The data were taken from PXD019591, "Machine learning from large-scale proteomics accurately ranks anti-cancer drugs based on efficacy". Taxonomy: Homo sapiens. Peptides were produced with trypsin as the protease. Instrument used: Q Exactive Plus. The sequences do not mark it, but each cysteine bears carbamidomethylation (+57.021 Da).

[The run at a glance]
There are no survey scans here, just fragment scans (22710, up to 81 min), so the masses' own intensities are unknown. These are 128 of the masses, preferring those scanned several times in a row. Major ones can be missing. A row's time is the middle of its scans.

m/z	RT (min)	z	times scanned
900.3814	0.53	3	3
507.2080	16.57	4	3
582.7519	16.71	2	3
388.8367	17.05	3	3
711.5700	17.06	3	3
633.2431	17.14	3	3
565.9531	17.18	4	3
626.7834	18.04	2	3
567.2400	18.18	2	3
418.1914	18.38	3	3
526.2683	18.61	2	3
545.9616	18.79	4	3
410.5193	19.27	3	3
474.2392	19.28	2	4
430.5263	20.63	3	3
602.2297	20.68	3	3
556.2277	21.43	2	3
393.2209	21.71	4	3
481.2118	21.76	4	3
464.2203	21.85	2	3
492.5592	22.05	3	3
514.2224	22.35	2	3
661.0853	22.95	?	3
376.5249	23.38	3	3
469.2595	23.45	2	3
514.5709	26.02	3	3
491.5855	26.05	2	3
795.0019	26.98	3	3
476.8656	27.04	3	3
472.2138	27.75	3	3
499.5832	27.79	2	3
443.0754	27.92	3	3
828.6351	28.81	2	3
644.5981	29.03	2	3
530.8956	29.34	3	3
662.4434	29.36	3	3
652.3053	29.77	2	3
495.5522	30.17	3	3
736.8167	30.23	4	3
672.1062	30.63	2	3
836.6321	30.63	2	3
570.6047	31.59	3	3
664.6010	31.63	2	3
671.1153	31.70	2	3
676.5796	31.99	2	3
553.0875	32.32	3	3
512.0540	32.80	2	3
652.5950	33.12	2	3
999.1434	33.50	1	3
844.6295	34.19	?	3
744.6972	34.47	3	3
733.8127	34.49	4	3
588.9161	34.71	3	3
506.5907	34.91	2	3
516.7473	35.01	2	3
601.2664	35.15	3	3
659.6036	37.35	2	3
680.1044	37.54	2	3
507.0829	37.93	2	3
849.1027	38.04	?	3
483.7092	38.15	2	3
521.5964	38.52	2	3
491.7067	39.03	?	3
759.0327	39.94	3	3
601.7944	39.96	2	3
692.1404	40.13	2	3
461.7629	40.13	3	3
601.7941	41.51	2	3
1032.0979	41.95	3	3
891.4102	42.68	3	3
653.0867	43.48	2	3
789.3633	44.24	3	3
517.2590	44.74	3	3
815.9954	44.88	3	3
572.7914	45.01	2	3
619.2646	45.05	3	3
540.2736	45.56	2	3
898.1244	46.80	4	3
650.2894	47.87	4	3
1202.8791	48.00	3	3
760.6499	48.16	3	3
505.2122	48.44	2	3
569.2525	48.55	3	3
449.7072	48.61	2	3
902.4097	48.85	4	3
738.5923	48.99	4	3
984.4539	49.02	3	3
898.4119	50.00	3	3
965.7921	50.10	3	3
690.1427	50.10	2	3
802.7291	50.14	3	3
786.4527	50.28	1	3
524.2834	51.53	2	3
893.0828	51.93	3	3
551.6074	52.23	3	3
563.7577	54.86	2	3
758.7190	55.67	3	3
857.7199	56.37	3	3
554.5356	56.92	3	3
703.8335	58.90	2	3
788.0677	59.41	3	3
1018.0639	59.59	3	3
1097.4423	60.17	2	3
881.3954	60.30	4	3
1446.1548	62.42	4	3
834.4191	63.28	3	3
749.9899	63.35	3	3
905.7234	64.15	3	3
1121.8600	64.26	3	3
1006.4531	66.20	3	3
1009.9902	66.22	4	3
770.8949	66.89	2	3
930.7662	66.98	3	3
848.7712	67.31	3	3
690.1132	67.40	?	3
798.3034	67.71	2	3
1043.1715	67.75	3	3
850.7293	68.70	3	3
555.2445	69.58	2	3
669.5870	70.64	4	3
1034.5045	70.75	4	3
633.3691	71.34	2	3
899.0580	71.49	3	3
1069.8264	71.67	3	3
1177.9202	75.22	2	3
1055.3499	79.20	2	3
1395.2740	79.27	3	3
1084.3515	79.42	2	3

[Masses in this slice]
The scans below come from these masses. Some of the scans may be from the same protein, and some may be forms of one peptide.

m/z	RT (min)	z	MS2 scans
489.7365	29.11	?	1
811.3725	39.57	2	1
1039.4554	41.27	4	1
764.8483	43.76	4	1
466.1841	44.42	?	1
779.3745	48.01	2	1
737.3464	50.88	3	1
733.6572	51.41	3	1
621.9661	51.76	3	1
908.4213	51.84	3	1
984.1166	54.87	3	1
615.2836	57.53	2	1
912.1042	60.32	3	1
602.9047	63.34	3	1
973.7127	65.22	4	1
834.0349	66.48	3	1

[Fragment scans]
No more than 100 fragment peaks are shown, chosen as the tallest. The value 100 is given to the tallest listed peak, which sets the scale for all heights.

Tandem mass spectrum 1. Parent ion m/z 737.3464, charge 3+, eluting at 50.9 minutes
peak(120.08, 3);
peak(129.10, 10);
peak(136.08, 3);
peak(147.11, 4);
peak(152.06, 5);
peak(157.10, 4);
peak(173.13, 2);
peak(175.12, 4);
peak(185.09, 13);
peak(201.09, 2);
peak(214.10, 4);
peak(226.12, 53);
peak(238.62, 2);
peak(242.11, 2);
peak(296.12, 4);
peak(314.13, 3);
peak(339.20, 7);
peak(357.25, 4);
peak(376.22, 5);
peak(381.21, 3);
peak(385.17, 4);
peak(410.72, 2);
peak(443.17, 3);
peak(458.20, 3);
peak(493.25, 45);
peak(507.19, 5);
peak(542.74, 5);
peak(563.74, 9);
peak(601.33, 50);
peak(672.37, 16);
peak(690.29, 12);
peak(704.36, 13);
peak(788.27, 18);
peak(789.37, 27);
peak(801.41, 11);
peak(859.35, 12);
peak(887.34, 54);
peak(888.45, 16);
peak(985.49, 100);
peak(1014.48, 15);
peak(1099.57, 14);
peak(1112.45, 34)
Peptide call: YRS[+79.9663]WDVPQIPSEAPQTQK
ID confidence: 99%
Marked peaks:
- 129.10: y1-H2O
- 136.08: imm(Y)
- 147.11: y1
- 157.10: internal-PS-CO
- 185.09: internal-PS
- 201.09: internal-EA
- 226.12: internal-PQ
- 296.12: internal-PSE-H2O
- 314.13: internal-PSE
- 339.20: internal-PQI
- 376.22: y3
- 385.17: internal-PSEA
- 493.25: y9++
- 601.33: y5
- 672.37: y6
- 690.29: b5-H3PO4
- 788.27: b5
- 789.37: b6-H3PO4
- 801.41: y7
- 859.35: a6
- 887.34: b6
- 888.45: y8
- 985.49: y9
- 1014.48: b8-H3PO4
- 1112.45: b8

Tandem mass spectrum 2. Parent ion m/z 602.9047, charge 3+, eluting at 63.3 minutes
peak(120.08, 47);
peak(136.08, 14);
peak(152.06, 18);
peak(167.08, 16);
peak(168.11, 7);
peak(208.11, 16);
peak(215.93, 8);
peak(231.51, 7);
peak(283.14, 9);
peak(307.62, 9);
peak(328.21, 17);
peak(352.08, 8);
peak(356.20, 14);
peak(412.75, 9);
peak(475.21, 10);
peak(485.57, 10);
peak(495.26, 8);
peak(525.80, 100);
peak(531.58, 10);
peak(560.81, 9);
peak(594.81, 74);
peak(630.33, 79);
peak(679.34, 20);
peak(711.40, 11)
Peptide call: S[+79.9663]S[+79.9663]PASS[+79.9663]PELPWRPR
ID confidence: 25%
Competing matches: SS[+79.9663]PAS[+79.9663]S[+79.9663]PELPWRPR (prob. 20%); S[+79.9663]S[+79.9663]PAS[+79.9663]SPELPWRPR (prob. 5%); S[+79.9663]SPAS[+79.9663]S[+79.9663]PELPWRPR (prob. 5%)
Marked peaks (top candidate):
- 356.20: y5++
- 412.75: y6++
- 525.80: y8++
- 679.34: y11-H2O++
- 711.40: y5

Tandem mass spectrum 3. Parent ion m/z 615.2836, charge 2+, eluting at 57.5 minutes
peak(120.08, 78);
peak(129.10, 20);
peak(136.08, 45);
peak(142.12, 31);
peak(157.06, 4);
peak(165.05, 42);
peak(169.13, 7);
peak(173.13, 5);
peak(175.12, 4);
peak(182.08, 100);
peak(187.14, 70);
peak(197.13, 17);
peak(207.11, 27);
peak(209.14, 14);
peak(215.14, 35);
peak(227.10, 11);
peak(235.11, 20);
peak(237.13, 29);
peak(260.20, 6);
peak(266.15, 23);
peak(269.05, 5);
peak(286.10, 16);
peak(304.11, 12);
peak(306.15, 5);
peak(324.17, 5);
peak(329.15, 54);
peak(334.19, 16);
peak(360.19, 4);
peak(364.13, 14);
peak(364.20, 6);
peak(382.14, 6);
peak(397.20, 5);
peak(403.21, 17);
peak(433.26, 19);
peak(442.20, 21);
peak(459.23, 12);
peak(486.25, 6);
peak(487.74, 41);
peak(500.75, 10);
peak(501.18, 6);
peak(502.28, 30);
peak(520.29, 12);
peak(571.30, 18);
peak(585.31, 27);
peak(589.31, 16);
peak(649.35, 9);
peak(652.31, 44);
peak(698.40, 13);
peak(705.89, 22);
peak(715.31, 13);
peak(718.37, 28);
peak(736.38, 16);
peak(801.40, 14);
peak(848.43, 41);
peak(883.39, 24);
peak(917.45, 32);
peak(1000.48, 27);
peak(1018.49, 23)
Peptide call: ITS[+79.9663]PVHVSFY
ID confidence: 99%
Marked peaks:
- 120.08: imm(F)
- 136.08: imm(Y)
- 182.08: y1
- 187.14: a2
- 197.13: b2-H2O
- 207.11: internal-SF-CO
- 209.14: internal-VH-CO
- 215.14: b2
- 235.11: internal-SF
- 237.13: internal-VH
- 269.05: internal-TS[+79.9663]
- 306.15: internal-HVS-H2O
- 324.17: internal-HVS
- 329.15: y2
- 334.19: internal-PVH
- 364.13: b3-H2O
- 382.14: b3
- 433.26: internal-PVHV
- 442.20: b8-H2O++
- 459.23: y8-H3PO4++
- 501.18: internal-S[+79.9663]PVH
- 520.29: internal-PVHVS
- 652.31: y5
- 715.31: b6
- 848.43: y7
- 917.45: y8-H3PO4
- 1018.49: y9-H3PO4

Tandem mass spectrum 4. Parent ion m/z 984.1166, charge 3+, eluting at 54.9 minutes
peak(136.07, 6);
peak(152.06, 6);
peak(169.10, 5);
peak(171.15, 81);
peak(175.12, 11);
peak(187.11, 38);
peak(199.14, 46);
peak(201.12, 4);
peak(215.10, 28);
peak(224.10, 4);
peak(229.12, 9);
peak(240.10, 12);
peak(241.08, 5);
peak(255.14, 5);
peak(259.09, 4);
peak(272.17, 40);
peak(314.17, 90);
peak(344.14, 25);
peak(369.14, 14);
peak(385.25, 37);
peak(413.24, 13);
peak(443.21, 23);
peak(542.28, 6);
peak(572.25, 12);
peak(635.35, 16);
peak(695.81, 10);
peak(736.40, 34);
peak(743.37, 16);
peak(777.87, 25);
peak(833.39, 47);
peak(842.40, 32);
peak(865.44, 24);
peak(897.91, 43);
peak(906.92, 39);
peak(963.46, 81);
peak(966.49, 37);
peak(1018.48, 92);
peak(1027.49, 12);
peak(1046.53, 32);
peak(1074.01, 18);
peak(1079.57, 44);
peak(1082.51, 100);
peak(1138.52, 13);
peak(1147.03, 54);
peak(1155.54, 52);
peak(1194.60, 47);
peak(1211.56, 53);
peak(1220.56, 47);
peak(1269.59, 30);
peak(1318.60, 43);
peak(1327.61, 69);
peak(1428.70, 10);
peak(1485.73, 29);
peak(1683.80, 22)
Peptide call: VVDVEEQQLEES[+79.9663]GPHDLTETSYLPR
ID confidence: 99%
Marked peaks:
- 171.15: a2
- 175.12: y1
- 187.11: internal-VD-CO
- 199.14: b2
- 201.12: internal-VE-CO
- 215.10: internal-VD
- 229.12: internal-VE
- 241.08: internal-EE-H2O
- 255.14: y2-NH3
- 259.09: internal-EE
- 272.17: y2
- 314.17: b3
- 344.14: internal-DVE
- 413.24: b4
- 443.21: internal-VDVE
- 542.28: b5
- 635.35: y5
- 736.40: y6
- 743.37: y13++
- 842.40: y15-H3PO4++
- 865.44: y7
- 906.92: y16-H3PO4++
- 963.46: y17-H3PO4++
- 966.49: y8
- 1027.49: y18-H3PO4++
- 1079.57: y9
- 1194.60: y10
- 1220.56: y21-H3PO4++
- 1327.61: y23-H3PO4++
- 1428.70: y12
- 1485.73: y13
- 1683.80: y15-H3PO4

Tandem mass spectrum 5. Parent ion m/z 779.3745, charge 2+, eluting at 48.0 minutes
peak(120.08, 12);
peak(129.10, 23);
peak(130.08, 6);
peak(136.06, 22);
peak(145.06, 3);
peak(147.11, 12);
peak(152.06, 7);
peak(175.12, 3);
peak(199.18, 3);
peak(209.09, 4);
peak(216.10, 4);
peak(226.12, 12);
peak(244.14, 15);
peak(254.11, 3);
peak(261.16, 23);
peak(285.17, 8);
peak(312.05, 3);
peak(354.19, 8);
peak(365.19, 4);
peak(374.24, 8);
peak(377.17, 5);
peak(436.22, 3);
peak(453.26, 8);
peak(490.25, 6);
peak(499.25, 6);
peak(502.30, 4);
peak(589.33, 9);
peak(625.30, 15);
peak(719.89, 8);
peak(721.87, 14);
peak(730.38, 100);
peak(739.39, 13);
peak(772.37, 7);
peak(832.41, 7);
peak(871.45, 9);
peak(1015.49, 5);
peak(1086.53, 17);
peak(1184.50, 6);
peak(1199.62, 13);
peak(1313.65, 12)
Peptide call: RQS[+79.9663]VGDFVSGALNK
ID confidence: 99%
Marked peaks:
- 120.08: imm(F)
- 129.10: y1-H2O
- 130.08: y1-NH3
- 145.06: internal-SG
- 147.11: y1
- 216.10: internal-SGA
- 261.16: y2
- 285.17: b2
- 354.19: b3-H3PO4
- 374.24: y3
- 436.22: b8-H3PO4++
- 453.26: b4-H3PO4
- 502.30: y5
- 589.33: y6
- 625.30: b6-H3PO4
- 730.38: p-H3PO4++
- 772.37: b7-H3PO4
- 871.45: b8-H3PO4
- 1015.49: b10-H3PO4
- 1086.53: b11-H3PO4
- 1184.50: b11
- 1199.62: b12-H3PO4
- 1313.65: b13-H3PO4
Probable second peptide in the scan: INHLEYEDQYKDDNFGEGNDGGILDDK (4+), giving b3 365.19, y3 377.17, y4 490.25, y8 832.41

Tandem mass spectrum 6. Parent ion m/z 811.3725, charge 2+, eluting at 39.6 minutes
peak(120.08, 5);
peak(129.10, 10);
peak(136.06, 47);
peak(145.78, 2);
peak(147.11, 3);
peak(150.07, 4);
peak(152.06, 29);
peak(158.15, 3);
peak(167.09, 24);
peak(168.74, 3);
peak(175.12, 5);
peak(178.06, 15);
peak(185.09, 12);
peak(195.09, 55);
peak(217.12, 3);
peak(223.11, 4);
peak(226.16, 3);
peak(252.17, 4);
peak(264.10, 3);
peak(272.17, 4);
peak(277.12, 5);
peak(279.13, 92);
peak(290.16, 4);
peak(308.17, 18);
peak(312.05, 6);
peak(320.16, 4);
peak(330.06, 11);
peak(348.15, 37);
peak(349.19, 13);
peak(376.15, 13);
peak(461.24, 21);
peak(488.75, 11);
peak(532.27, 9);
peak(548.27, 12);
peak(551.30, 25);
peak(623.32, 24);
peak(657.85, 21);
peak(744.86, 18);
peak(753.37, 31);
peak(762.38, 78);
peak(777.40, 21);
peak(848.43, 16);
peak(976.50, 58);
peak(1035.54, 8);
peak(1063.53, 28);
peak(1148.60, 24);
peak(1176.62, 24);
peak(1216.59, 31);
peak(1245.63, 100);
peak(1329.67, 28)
Peptide call: GHLSRPEAQSLS[+79.9663]PY
ID confidence: 99%
Marked peaks:
- 195.09: b2
- 279.13: y2
- 290.16: b3-H2O
- 308.17: b3
- 348.15: y3-H3PO4
- 461.24: y4-H3PO4
- 488.75: b9++
- 532.27: b10++
- 548.27: y5-H3PO4
- 551.30: b5
- 623.32: b12-H3PO4++
- 762.38: p-H3PO4++
- 777.40: b7
- 848.43: b8
- 976.50: b9
- 1063.53: b10
- 1176.62: b11
- 1216.59: y11-H3PO4
- 1245.63: b12-H3PO4
- 1329.67: y12-H3PO4

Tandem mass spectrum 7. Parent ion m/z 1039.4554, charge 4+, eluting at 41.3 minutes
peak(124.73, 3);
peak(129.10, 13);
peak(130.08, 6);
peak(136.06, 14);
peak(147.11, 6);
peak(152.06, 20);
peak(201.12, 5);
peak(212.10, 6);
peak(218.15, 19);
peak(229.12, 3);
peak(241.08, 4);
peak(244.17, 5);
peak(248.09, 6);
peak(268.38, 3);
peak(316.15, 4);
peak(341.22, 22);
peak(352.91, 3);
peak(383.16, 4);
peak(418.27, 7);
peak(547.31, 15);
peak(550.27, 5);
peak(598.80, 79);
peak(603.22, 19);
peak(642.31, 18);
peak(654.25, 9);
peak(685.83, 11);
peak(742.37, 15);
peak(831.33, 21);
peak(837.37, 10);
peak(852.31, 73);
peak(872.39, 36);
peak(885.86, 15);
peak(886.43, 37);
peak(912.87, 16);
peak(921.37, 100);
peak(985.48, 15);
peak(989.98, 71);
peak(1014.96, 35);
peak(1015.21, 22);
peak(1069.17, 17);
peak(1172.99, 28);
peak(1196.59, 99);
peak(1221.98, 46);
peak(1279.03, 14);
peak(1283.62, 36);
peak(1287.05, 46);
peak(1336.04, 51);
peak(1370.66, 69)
Peptide call: NTADHDES[+79.9663]PPRTPTGNAPSSESDIDISSPNVSHDESIAK
ID confidence: 80%
Competing matches: NTADHDESPPRT[+79.9663]PTGNAPSSESDIDISSPNVSHDESIAK (prob. 5%)
Marked peaks (top candidate):
- 129.10: y1-H2O
- 130.08: y1-NH3
- 147.11: y1
- 201.12: y2-NH3
- 212.10: internal-PN
- 218.15: y2
- 229.12: internal-DI
- 316.15: internal-SDI
- 418.27: y4
- 547.31: y5
- 550.27: y10++
- 598.80: y11++
- 603.22: internal-PSSESD
- 642.31: y12++
- 654.25: b6
- 685.83: y13++
- 742.37: y14++
- 852.31: b8-H3PO4
- 872.39: b17-H3PO4++
- 885.86: b16++
- 886.43: y8
- 912.87: b17-NH3++
- 921.37: b17++
- 985.48: y9
- 1014.96: p-H3PO4++++
- 1015.21: p-H3PO4++++ isotope
- 1069.17: y31+++
- 1196.59: y11
- 1279.03: b24++
- 1283.62: y12
- 1370.66: y13

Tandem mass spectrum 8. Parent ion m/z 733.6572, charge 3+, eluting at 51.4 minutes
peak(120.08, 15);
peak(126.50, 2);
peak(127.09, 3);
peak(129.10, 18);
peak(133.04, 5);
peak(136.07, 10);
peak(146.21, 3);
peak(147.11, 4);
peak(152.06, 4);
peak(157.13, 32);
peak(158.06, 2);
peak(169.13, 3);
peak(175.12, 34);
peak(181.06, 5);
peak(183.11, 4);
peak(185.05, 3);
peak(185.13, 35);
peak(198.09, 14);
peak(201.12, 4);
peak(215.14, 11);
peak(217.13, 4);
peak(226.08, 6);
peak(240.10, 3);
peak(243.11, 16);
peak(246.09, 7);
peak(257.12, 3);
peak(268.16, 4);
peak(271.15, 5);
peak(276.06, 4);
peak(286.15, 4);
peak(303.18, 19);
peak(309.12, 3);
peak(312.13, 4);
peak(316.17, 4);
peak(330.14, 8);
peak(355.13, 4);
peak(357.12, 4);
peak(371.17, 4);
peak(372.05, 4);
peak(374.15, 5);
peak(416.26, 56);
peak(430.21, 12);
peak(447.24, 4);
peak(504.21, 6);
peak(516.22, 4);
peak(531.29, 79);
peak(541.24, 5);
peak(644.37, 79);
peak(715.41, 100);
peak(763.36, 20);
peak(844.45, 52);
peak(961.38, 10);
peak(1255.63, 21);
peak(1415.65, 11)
Peptide call: LAMNQQCDVS[+79.9663]QEALDIQR
ID confidence: 99%
Marked peaks:
- 133.04: imm(C(cam))
- 157.13: a2
- 175.12: y1
- 185.13: b2
- 243.11: internal-NQ
- 246.09: internal-MN
- 257.12: internal-QQ
- 276.06: internal-CD
- 286.15: y2-NH3
- 303.18: y2
- 316.17: b3
- 371.17: internal-NQQ
- 374.15: internal-MNQ
- 416.26: y3
- 430.21: b4
- 531.29: y4
- 541.24: b5-NH3
- 644.37: y5
- 715.41: y6
- 844.45: y7
- 961.38: b8
- 1255.63: y11-H3PO4
- 1415.65: y12-H3PO4

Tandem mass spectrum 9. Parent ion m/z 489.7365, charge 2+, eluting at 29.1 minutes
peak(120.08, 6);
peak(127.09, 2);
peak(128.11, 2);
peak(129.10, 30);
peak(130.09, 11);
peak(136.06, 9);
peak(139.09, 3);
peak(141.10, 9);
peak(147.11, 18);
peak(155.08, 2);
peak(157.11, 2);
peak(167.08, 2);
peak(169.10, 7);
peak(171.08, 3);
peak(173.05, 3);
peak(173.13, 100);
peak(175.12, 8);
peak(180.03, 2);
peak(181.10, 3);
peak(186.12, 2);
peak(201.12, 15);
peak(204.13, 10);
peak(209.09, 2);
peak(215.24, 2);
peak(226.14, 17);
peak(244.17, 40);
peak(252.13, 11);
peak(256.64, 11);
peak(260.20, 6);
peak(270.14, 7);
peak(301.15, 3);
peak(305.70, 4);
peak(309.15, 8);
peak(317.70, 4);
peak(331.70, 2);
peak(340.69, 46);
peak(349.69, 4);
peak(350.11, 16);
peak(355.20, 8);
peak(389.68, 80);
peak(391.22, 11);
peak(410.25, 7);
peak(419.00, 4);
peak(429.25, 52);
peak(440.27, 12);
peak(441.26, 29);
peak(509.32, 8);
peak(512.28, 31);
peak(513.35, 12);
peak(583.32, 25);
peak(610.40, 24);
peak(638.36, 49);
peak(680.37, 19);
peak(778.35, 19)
Peptide call: SLPAT[+79.9663]PQGK
ID confidence: 99%
Marked peaks:
- 129.10: y1-H2O
- 130.09: y1-NH3
- 141.10: internal-PA-CO
- 147.11: y1
- 169.10: internal-PA
- 173.13: a2
- 186.12: y2-H2O
- 201.12: b2
- 204.13: y2
- 256.64: y5-H3PO4++
- 340.69: y7-H3PO4++
- 350.11: internal-PAT[+79.9663]
- 389.68: y7++
- 429.25: y4
- 512.28: y5-H3PO4
- 583.32: y6-H3PO4
- 680.37: y7-H3PO4
- 778.35: y7

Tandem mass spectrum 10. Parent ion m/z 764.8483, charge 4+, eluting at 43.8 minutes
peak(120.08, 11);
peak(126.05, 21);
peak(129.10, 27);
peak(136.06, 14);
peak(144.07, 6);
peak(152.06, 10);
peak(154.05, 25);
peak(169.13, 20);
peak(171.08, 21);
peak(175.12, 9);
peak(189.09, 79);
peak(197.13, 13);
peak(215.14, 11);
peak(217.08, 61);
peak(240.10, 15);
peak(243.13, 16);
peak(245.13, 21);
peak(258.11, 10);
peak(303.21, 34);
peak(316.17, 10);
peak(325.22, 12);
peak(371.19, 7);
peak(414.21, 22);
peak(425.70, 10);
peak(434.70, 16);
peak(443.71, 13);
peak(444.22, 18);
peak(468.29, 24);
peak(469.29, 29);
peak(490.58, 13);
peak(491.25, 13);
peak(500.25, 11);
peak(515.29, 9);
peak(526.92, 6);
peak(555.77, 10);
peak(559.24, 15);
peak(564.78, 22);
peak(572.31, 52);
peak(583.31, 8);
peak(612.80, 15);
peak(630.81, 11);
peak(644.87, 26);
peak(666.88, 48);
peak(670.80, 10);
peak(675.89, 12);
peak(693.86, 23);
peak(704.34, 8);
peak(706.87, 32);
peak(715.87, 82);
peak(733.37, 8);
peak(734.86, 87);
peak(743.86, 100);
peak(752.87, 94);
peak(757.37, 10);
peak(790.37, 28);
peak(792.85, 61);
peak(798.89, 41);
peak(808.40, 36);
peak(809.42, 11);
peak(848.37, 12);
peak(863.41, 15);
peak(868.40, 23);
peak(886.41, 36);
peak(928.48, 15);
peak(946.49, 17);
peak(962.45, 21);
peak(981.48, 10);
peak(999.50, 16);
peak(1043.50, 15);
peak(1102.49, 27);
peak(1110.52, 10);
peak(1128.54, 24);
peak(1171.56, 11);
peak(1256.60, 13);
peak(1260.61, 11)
Peptide call: SEPVKEESSELEQPFAQDTS[+79.9663]SVGPDRK
ID confidence: 30%
Competing matches: SEPVKEESSELEQPFAQDTSS[+79.9663]VGPDRK (prob. 20%); SEPVKEESSELEQPFAQDT[+79.9663]SSVGPDRK (prob. 20%); SEPVKEESS[+79.9663]ELEQPFAQDTSSVGPDRK (prob. 15%)
Marked peaks (top candidate):
- 120.08: imm(F)
- 129.10: y1-H2O
- 189.09: a2
- 217.08: b2
- 303.21: y2
- 316.17: internal-PFA
- 325.22: internal-PVK
- 371.19: y7-NH3++
- 434.70: b8-H2O++
- 443.71: b8++
- 515.29: y4
- 572.31: y5
- 583.31: internal-PVKEE
- 670.80: y12++
- 743.86: y14-H3PO4++
- 792.85: y14++
- 848.37: y15-NH3++
- 868.40: b8-H2O
- 886.41: b8
- 928.48: y9-H3PO4
- 1043.50: y10-H3PO4
- 1102.49: b10
- 1171.56: y11-H3PO4

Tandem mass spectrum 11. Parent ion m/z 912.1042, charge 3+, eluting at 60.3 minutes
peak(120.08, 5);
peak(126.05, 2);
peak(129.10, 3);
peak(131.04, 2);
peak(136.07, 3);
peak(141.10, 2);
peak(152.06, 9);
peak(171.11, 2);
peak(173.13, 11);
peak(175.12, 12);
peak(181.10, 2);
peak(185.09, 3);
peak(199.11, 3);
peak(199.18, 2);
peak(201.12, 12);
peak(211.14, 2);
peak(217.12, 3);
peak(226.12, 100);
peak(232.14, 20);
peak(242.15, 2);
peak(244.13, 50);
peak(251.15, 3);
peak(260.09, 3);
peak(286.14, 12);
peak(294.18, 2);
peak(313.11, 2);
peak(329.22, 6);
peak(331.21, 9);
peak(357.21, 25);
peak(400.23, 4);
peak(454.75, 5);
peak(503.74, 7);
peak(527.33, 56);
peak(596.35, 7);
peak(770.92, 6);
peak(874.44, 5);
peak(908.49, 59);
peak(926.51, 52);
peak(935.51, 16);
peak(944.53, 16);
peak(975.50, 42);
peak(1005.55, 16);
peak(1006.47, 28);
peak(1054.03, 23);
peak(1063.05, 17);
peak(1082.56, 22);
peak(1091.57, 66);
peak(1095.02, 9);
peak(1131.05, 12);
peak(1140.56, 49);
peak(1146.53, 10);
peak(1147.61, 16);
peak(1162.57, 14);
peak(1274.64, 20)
Peptide call: no confident match

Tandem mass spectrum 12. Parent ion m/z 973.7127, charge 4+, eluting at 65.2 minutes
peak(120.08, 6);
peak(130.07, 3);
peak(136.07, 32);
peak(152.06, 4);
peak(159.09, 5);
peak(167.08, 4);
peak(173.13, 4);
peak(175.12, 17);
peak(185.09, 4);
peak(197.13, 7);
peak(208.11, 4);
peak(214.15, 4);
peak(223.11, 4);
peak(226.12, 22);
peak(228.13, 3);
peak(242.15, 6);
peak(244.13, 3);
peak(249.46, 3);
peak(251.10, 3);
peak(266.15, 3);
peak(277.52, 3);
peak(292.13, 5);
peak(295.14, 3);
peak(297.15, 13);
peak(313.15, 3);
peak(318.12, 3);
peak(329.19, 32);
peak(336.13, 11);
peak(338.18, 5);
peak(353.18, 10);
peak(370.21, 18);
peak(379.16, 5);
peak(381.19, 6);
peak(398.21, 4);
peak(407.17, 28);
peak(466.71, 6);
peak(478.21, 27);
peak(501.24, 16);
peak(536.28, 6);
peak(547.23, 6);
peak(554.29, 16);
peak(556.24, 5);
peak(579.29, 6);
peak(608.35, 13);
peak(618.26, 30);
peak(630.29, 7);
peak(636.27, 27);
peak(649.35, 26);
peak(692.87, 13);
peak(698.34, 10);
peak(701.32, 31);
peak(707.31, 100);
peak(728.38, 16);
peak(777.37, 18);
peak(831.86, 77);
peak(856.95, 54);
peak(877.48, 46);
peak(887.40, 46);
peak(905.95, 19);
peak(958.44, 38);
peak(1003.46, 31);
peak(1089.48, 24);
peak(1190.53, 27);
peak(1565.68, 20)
Peptide call: QIQPSPPWSYDQSYQYLGSIASPSVHPATPIS[+79.9663]PGR
ID confidence: 85%
Marked peaks:
- 136.07: imm(Y)
- 159.09: imm(W)
- 175.12: y1
- 214.15: a2
- 242.15: b2
- 295.14: internal-QPS-H2O
- 313.15: internal-QPS
- 329.19: y3
- 353.18: b3-NH3
- 370.21: b3
- 381.19: internal-PPW
- 536.28: b5-H2O
- 554.29: b5
- 608.35: y6-H3PO4
- 649.35: y13-H3PO4++
- 692.87: y14-H3PO4++
- 698.34: y13++
- 728.38: y15-H3PO4++
- 777.37: y15++
- 856.95: y18-H3PO4++
- 877.48: y9-H3PO4
- 905.95: y18++
- 958.44: y9-NH3

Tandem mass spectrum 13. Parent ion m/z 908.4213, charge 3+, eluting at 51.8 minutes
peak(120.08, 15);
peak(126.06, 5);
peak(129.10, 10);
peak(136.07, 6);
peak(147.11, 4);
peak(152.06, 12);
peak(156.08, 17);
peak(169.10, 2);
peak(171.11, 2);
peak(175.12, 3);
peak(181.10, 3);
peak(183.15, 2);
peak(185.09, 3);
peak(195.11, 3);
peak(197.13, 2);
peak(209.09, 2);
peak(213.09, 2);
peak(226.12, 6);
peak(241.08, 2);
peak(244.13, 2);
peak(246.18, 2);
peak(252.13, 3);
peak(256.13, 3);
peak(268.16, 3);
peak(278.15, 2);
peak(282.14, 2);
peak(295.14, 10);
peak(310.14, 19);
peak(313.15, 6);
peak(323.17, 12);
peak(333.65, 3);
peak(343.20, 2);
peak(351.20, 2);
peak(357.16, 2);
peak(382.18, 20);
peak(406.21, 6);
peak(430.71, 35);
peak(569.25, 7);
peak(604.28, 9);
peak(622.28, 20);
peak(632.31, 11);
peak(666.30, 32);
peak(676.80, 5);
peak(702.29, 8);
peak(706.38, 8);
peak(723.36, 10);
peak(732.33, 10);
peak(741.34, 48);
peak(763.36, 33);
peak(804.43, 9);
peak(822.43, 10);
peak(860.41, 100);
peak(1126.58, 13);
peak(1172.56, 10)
Peptide call: ATLGPTPTT[+79.9663]PPQPPDPSQPPPGPMQH
ID confidence: 45%
Competing matches: ATLGPT[+79.9663]PTTPPQPPDPSQPPPGPMQH (prob. 30%); ATLGPTPT[+79.9663]TPPQPPDPSQPPPGPMQH (prob. 10%)
Marked peaks (top candidate):
- 156.08: y1
- 171.11: internal-LG
- 185.09: internal-PS
- 195.11: internal-PP
- 213.09: internal-PD
- 226.12: internal-PQ
- 252.13: internal-PPG
- 256.13: internal-GPT
- 268.16: b3-H2O
- 310.14: internal-PPD
- 313.15: internal-PSQ
- 323.17: internal-PPQ
- 333.65: y6++
- 343.20: b4
- 357.16: internal-PMQ
- 382.18: y7++
- 430.71: y8++
- 569.25: y5
- 622.28: internal-PPDPSQ
- 632.31: internal-PPQPPD
- 666.30: y6
- 732.33: y14-H2O++
- 741.34: y14++
- 763.36: y7
- 860.41: y8
- 1172.56: y11

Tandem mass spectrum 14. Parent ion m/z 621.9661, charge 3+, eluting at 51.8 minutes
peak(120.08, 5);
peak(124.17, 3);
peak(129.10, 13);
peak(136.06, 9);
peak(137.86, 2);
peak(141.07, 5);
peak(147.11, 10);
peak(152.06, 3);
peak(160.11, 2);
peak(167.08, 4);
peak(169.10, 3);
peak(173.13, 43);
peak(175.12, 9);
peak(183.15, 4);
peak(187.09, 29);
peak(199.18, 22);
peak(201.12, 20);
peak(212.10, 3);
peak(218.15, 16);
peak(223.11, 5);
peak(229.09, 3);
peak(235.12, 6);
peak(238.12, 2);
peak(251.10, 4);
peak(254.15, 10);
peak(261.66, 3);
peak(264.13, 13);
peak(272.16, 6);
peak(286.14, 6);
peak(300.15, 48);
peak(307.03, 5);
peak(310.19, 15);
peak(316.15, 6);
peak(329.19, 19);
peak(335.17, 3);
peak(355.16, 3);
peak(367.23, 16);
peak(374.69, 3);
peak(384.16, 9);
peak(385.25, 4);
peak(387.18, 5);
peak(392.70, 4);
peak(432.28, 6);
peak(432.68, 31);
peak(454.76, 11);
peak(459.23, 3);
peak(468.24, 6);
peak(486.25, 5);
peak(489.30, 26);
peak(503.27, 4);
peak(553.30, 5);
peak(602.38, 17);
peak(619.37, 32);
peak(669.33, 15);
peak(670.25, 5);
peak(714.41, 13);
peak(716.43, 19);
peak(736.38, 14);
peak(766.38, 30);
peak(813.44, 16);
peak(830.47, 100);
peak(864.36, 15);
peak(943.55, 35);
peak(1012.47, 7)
Peptide call: SIDAVIATASAPPSSS[+79.9663]PGR
ID confidence: 75%
Competing matches: SIDAVIATASAPPS[+79.9663]SSPGR (prob. 15%); SIDAVIATASAPPSS[+79.9663]SPGR (prob. 10%)
Marked peaks (top candidate):
- 173.13: a2
- 175.12: y1
- 201.12: b2
- 286.14: internal-DAV
- 300.15: internal-IDA
- 316.15: b3
- 329.19: y3
- 335.17: y7-H3PO4++
- 384.16: y7++
- 387.18: b4
- 432.68: y8++
- 468.24: b5-H2O
- 486.25: b5
- 669.33: y7-H3PO4
- 670.25: y6
- 766.38: y8-H3PO4
- 864.36: y8

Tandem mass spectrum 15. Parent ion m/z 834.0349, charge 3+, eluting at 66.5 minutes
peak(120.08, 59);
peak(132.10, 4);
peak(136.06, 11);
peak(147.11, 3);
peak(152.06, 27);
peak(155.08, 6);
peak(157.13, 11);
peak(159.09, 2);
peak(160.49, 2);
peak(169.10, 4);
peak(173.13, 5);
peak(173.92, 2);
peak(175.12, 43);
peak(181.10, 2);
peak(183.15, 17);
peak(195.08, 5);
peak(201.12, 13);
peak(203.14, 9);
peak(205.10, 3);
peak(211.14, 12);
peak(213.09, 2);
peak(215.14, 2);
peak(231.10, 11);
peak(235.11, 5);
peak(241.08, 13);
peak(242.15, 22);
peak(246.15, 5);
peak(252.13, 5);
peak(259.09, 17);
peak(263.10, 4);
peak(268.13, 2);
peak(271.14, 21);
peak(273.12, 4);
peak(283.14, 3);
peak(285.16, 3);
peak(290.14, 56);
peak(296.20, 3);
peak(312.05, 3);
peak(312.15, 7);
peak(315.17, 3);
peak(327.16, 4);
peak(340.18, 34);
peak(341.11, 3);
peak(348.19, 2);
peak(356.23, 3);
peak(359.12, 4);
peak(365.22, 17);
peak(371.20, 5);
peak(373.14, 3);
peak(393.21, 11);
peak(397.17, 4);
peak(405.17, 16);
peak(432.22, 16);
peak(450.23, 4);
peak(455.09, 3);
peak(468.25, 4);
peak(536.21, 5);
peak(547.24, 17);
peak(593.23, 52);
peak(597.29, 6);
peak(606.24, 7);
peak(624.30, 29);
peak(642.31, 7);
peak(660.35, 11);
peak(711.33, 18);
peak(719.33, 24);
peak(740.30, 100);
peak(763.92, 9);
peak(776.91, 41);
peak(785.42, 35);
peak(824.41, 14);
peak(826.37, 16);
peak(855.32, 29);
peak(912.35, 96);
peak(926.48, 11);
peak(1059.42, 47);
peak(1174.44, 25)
Peptide call: EEVGNISILQENDFGDFGMDDR
ID confidence: 99%
Marked peaks:
- 120.08: imm(F)
- 173.13: internal-IS-CO
- 175.12: y1
- 201.12: internal-IS
- 205.10: internal-FG
- 231.10: a2
- 235.11: internal-DF-CO
- 241.08: b2-H2O
- 242.15: internal-LQ
- 259.09: b2
- 263.10: internal-DF
- 271.14: internal-VGN
- 273.12: y2-NH3
- 285.16: internal-GNI
- 290.14: y2
- 315.17: internal-NIS
- 341.11: internal-END-H2O
- 359.12: internal-END
- 397.17: b4-H2O
- 405.17: y3
- 536.21: y4
- 593.23: y5
- 624.30: b6-H2O
- 642.31: b6
- 711.33: b7-H2O
- 740.30: y6
- 824.41: b8-H2O
- 855.32: y7
- 912.35: y8
- 1059.42: y9
- 1174.44: y10

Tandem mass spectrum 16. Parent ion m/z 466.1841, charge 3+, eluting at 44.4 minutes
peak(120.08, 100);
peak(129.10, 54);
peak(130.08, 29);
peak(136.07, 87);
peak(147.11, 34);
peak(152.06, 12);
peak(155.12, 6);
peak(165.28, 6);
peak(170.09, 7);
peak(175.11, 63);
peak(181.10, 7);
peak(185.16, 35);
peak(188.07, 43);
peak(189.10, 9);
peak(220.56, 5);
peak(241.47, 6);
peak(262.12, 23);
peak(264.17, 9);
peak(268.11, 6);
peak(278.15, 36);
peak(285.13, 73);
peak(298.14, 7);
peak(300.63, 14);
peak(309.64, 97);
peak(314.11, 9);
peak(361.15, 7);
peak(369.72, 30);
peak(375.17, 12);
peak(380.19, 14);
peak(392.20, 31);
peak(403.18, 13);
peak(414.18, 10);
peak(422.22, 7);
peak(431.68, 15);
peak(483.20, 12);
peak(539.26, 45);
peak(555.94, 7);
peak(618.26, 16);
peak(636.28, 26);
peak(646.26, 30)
Peptide call: FHES[+79.9663]YNFNMK
ID confidence: 98%
Marked peaks:
- 120.08: imm(F)
- 129.10: y1-H2O
- 130.08: y1-NH3
- 147.11: y1
- 262.12: internal-NF
- 278.15: y2
- 285.13: b2
- 375.17: y3-NH3
- 392.20: y3
- 414.18: b3
- 483.20: b4-H3PO4
- 539.26: y4
- 636.28: y5-NH3
- 646.26: b5-H3PO4

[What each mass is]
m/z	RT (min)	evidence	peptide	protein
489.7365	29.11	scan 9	SLPAT[+79.9663]PQGK	CHAF1A
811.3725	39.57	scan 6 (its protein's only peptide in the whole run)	GHLSRPEAQSLS[+79.9663]PY	MTA2 (rests on one peptide)
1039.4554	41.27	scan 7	NTADHDES[+79.9663]PPRTPTGNAPSSESDIDISSPNVSHDESIAK (site uncertain)	KAT7
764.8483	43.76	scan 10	SEPVKEESSELEQPFAQDTS[+79.9663]SVGPDRK (site uncertain)	SAFB (or a close relative)
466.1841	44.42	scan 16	FHES[+79.9663]YNFNMK	KAT7
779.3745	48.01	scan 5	RQS[+79.9663]VGDFVSGALNK	ARHGAP11A
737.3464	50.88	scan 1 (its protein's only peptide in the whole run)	YRS[+79.9663]WDVPQIPSEAPQTQK	DGKZ (rests on one peptide)
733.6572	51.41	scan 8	LAMNQQCDVS[+79.9663]QEALDIQR	NXF3
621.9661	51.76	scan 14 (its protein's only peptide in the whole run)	SIDAVIATASAPPSSS[+79.9663]PGR (site uncertain)	ASH1L (rests on one peptide)
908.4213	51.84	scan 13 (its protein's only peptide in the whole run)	ATLGPTPTT[+79.9663]PPQPPDPSQPPPGPMQH (site uncertain)	PPP1R11 (rests on one peptide)
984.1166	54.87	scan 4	VVDVEEQQLEES[+79.9663]GPHDLTETSYLPR	BRCA1
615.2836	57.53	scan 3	ITS[+79.9663]PVHVSFY	NFATC1
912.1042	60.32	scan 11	not assigned	-
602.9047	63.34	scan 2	S[+79.9663]S[+79.9663]PASS[+79.9663]PELPWRPR (only a guess)	FAM53C, if the peptide is right
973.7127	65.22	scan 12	QIQPSPPWSYDQSYQYLGSIASPSVHPATPIS[+79.9663]PGR	RUNX1
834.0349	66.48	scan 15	EEVGNISILQENDFGDFGMDDR	RAD21

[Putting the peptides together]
- Scans 7 and 16: 2 peptides of Histone acetyltransferase KAT7 (KAT7, O95251). These scans cover residues 117-155 and 175-184 of its 611 residues.